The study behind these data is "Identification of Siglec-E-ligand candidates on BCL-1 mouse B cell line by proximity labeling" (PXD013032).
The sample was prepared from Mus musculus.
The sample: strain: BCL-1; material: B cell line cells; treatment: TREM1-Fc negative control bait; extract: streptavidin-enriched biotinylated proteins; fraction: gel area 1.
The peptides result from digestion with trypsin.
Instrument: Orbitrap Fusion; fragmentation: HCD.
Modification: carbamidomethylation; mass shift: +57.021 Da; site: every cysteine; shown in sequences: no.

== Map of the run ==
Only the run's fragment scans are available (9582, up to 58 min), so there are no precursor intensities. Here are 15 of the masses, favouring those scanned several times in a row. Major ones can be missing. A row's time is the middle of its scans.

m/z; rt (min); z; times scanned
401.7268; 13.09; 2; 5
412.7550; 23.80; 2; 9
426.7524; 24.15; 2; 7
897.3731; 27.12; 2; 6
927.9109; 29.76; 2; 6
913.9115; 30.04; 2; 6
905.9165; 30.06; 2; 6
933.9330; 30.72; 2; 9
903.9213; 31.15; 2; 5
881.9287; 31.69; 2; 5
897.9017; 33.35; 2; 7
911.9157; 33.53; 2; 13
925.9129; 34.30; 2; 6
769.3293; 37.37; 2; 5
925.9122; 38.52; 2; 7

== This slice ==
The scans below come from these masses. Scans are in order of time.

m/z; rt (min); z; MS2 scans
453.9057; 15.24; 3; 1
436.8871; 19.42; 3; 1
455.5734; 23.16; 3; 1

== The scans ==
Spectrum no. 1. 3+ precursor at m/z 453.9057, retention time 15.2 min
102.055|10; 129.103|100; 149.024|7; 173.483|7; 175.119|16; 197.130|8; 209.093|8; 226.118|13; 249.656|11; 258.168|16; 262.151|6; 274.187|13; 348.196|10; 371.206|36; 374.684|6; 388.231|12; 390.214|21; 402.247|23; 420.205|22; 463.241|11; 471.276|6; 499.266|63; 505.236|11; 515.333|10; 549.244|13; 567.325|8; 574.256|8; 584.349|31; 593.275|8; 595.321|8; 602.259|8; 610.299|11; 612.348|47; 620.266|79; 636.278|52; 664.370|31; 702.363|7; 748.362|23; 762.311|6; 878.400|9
What it could be: {"RVDQLKS[Formyl]DQSR": "90%"}
Labelled peaks: 620.27 [y5] | 499.27 [b4] | 612.35 [b5] | 371.21 [b3] | 748.36 [y6] | 390.21 [y3] | 175.12 [y1] | 505.24 [y4] | 595.32 [b5-17] | 602.26 [y5-18] | 374.68 [y6^2+] | 262.15 [y2]

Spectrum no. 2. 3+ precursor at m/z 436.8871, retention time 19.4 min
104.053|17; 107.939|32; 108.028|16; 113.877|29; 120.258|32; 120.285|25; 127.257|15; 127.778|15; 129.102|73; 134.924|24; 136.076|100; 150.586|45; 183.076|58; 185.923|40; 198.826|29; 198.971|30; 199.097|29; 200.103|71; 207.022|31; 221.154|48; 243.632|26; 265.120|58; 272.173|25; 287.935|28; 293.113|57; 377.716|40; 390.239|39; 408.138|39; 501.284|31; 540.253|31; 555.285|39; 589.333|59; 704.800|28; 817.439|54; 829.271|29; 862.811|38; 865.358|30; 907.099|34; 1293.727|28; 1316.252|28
What it could be: {"AQYEDIAQKS[Formyl]K": "35%"}
Labelled peaks: 136.08 [imm(Y)] | 129.10 [y1-18] | 200.10 [b2] | 589.33 [y5] | 183.08 [b2-17] | 817.44 [y7] | 390.24 [y3] | 555.29 [y9^2+]

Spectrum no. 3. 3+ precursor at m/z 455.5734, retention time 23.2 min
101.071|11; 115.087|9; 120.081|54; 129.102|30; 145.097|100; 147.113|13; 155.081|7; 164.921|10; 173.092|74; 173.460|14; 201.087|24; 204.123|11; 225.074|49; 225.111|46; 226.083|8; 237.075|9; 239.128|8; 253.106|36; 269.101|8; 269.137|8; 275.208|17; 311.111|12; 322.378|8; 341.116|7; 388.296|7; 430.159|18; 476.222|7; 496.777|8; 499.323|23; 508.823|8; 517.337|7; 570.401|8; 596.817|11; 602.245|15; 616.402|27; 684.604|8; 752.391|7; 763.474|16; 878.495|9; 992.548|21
What it could be: {"TAAENDFVT[Formyl]LKK": "90%"}
Labelled peaks: 145.10 [a2] | 173.09 [b2] | 120.08 [imm(F)] | 129.10 [y1-18] | 616.40 [y5] | 201.09 [AE internal] | 499.32 [y4-18] | 992.55 [y8] | 430.16 [AEND internal] | 275.21 [y2] | 763.47 [y6] | 602.25 [b6] | 147.11 [y1] | 596.82 [y10^2+] | 878.50 [y7] | 496.78 [y8^2+] | 517.34 [y4] | 155.08 [b2-18] | 388.30 [y3]

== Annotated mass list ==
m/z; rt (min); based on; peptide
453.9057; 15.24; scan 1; RVDQLKS[Formyl]DQSR
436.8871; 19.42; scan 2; AQYEDIAQKS[Formyl]K (only a guess)
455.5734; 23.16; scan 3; TAAENDFVT[Formyl]LKK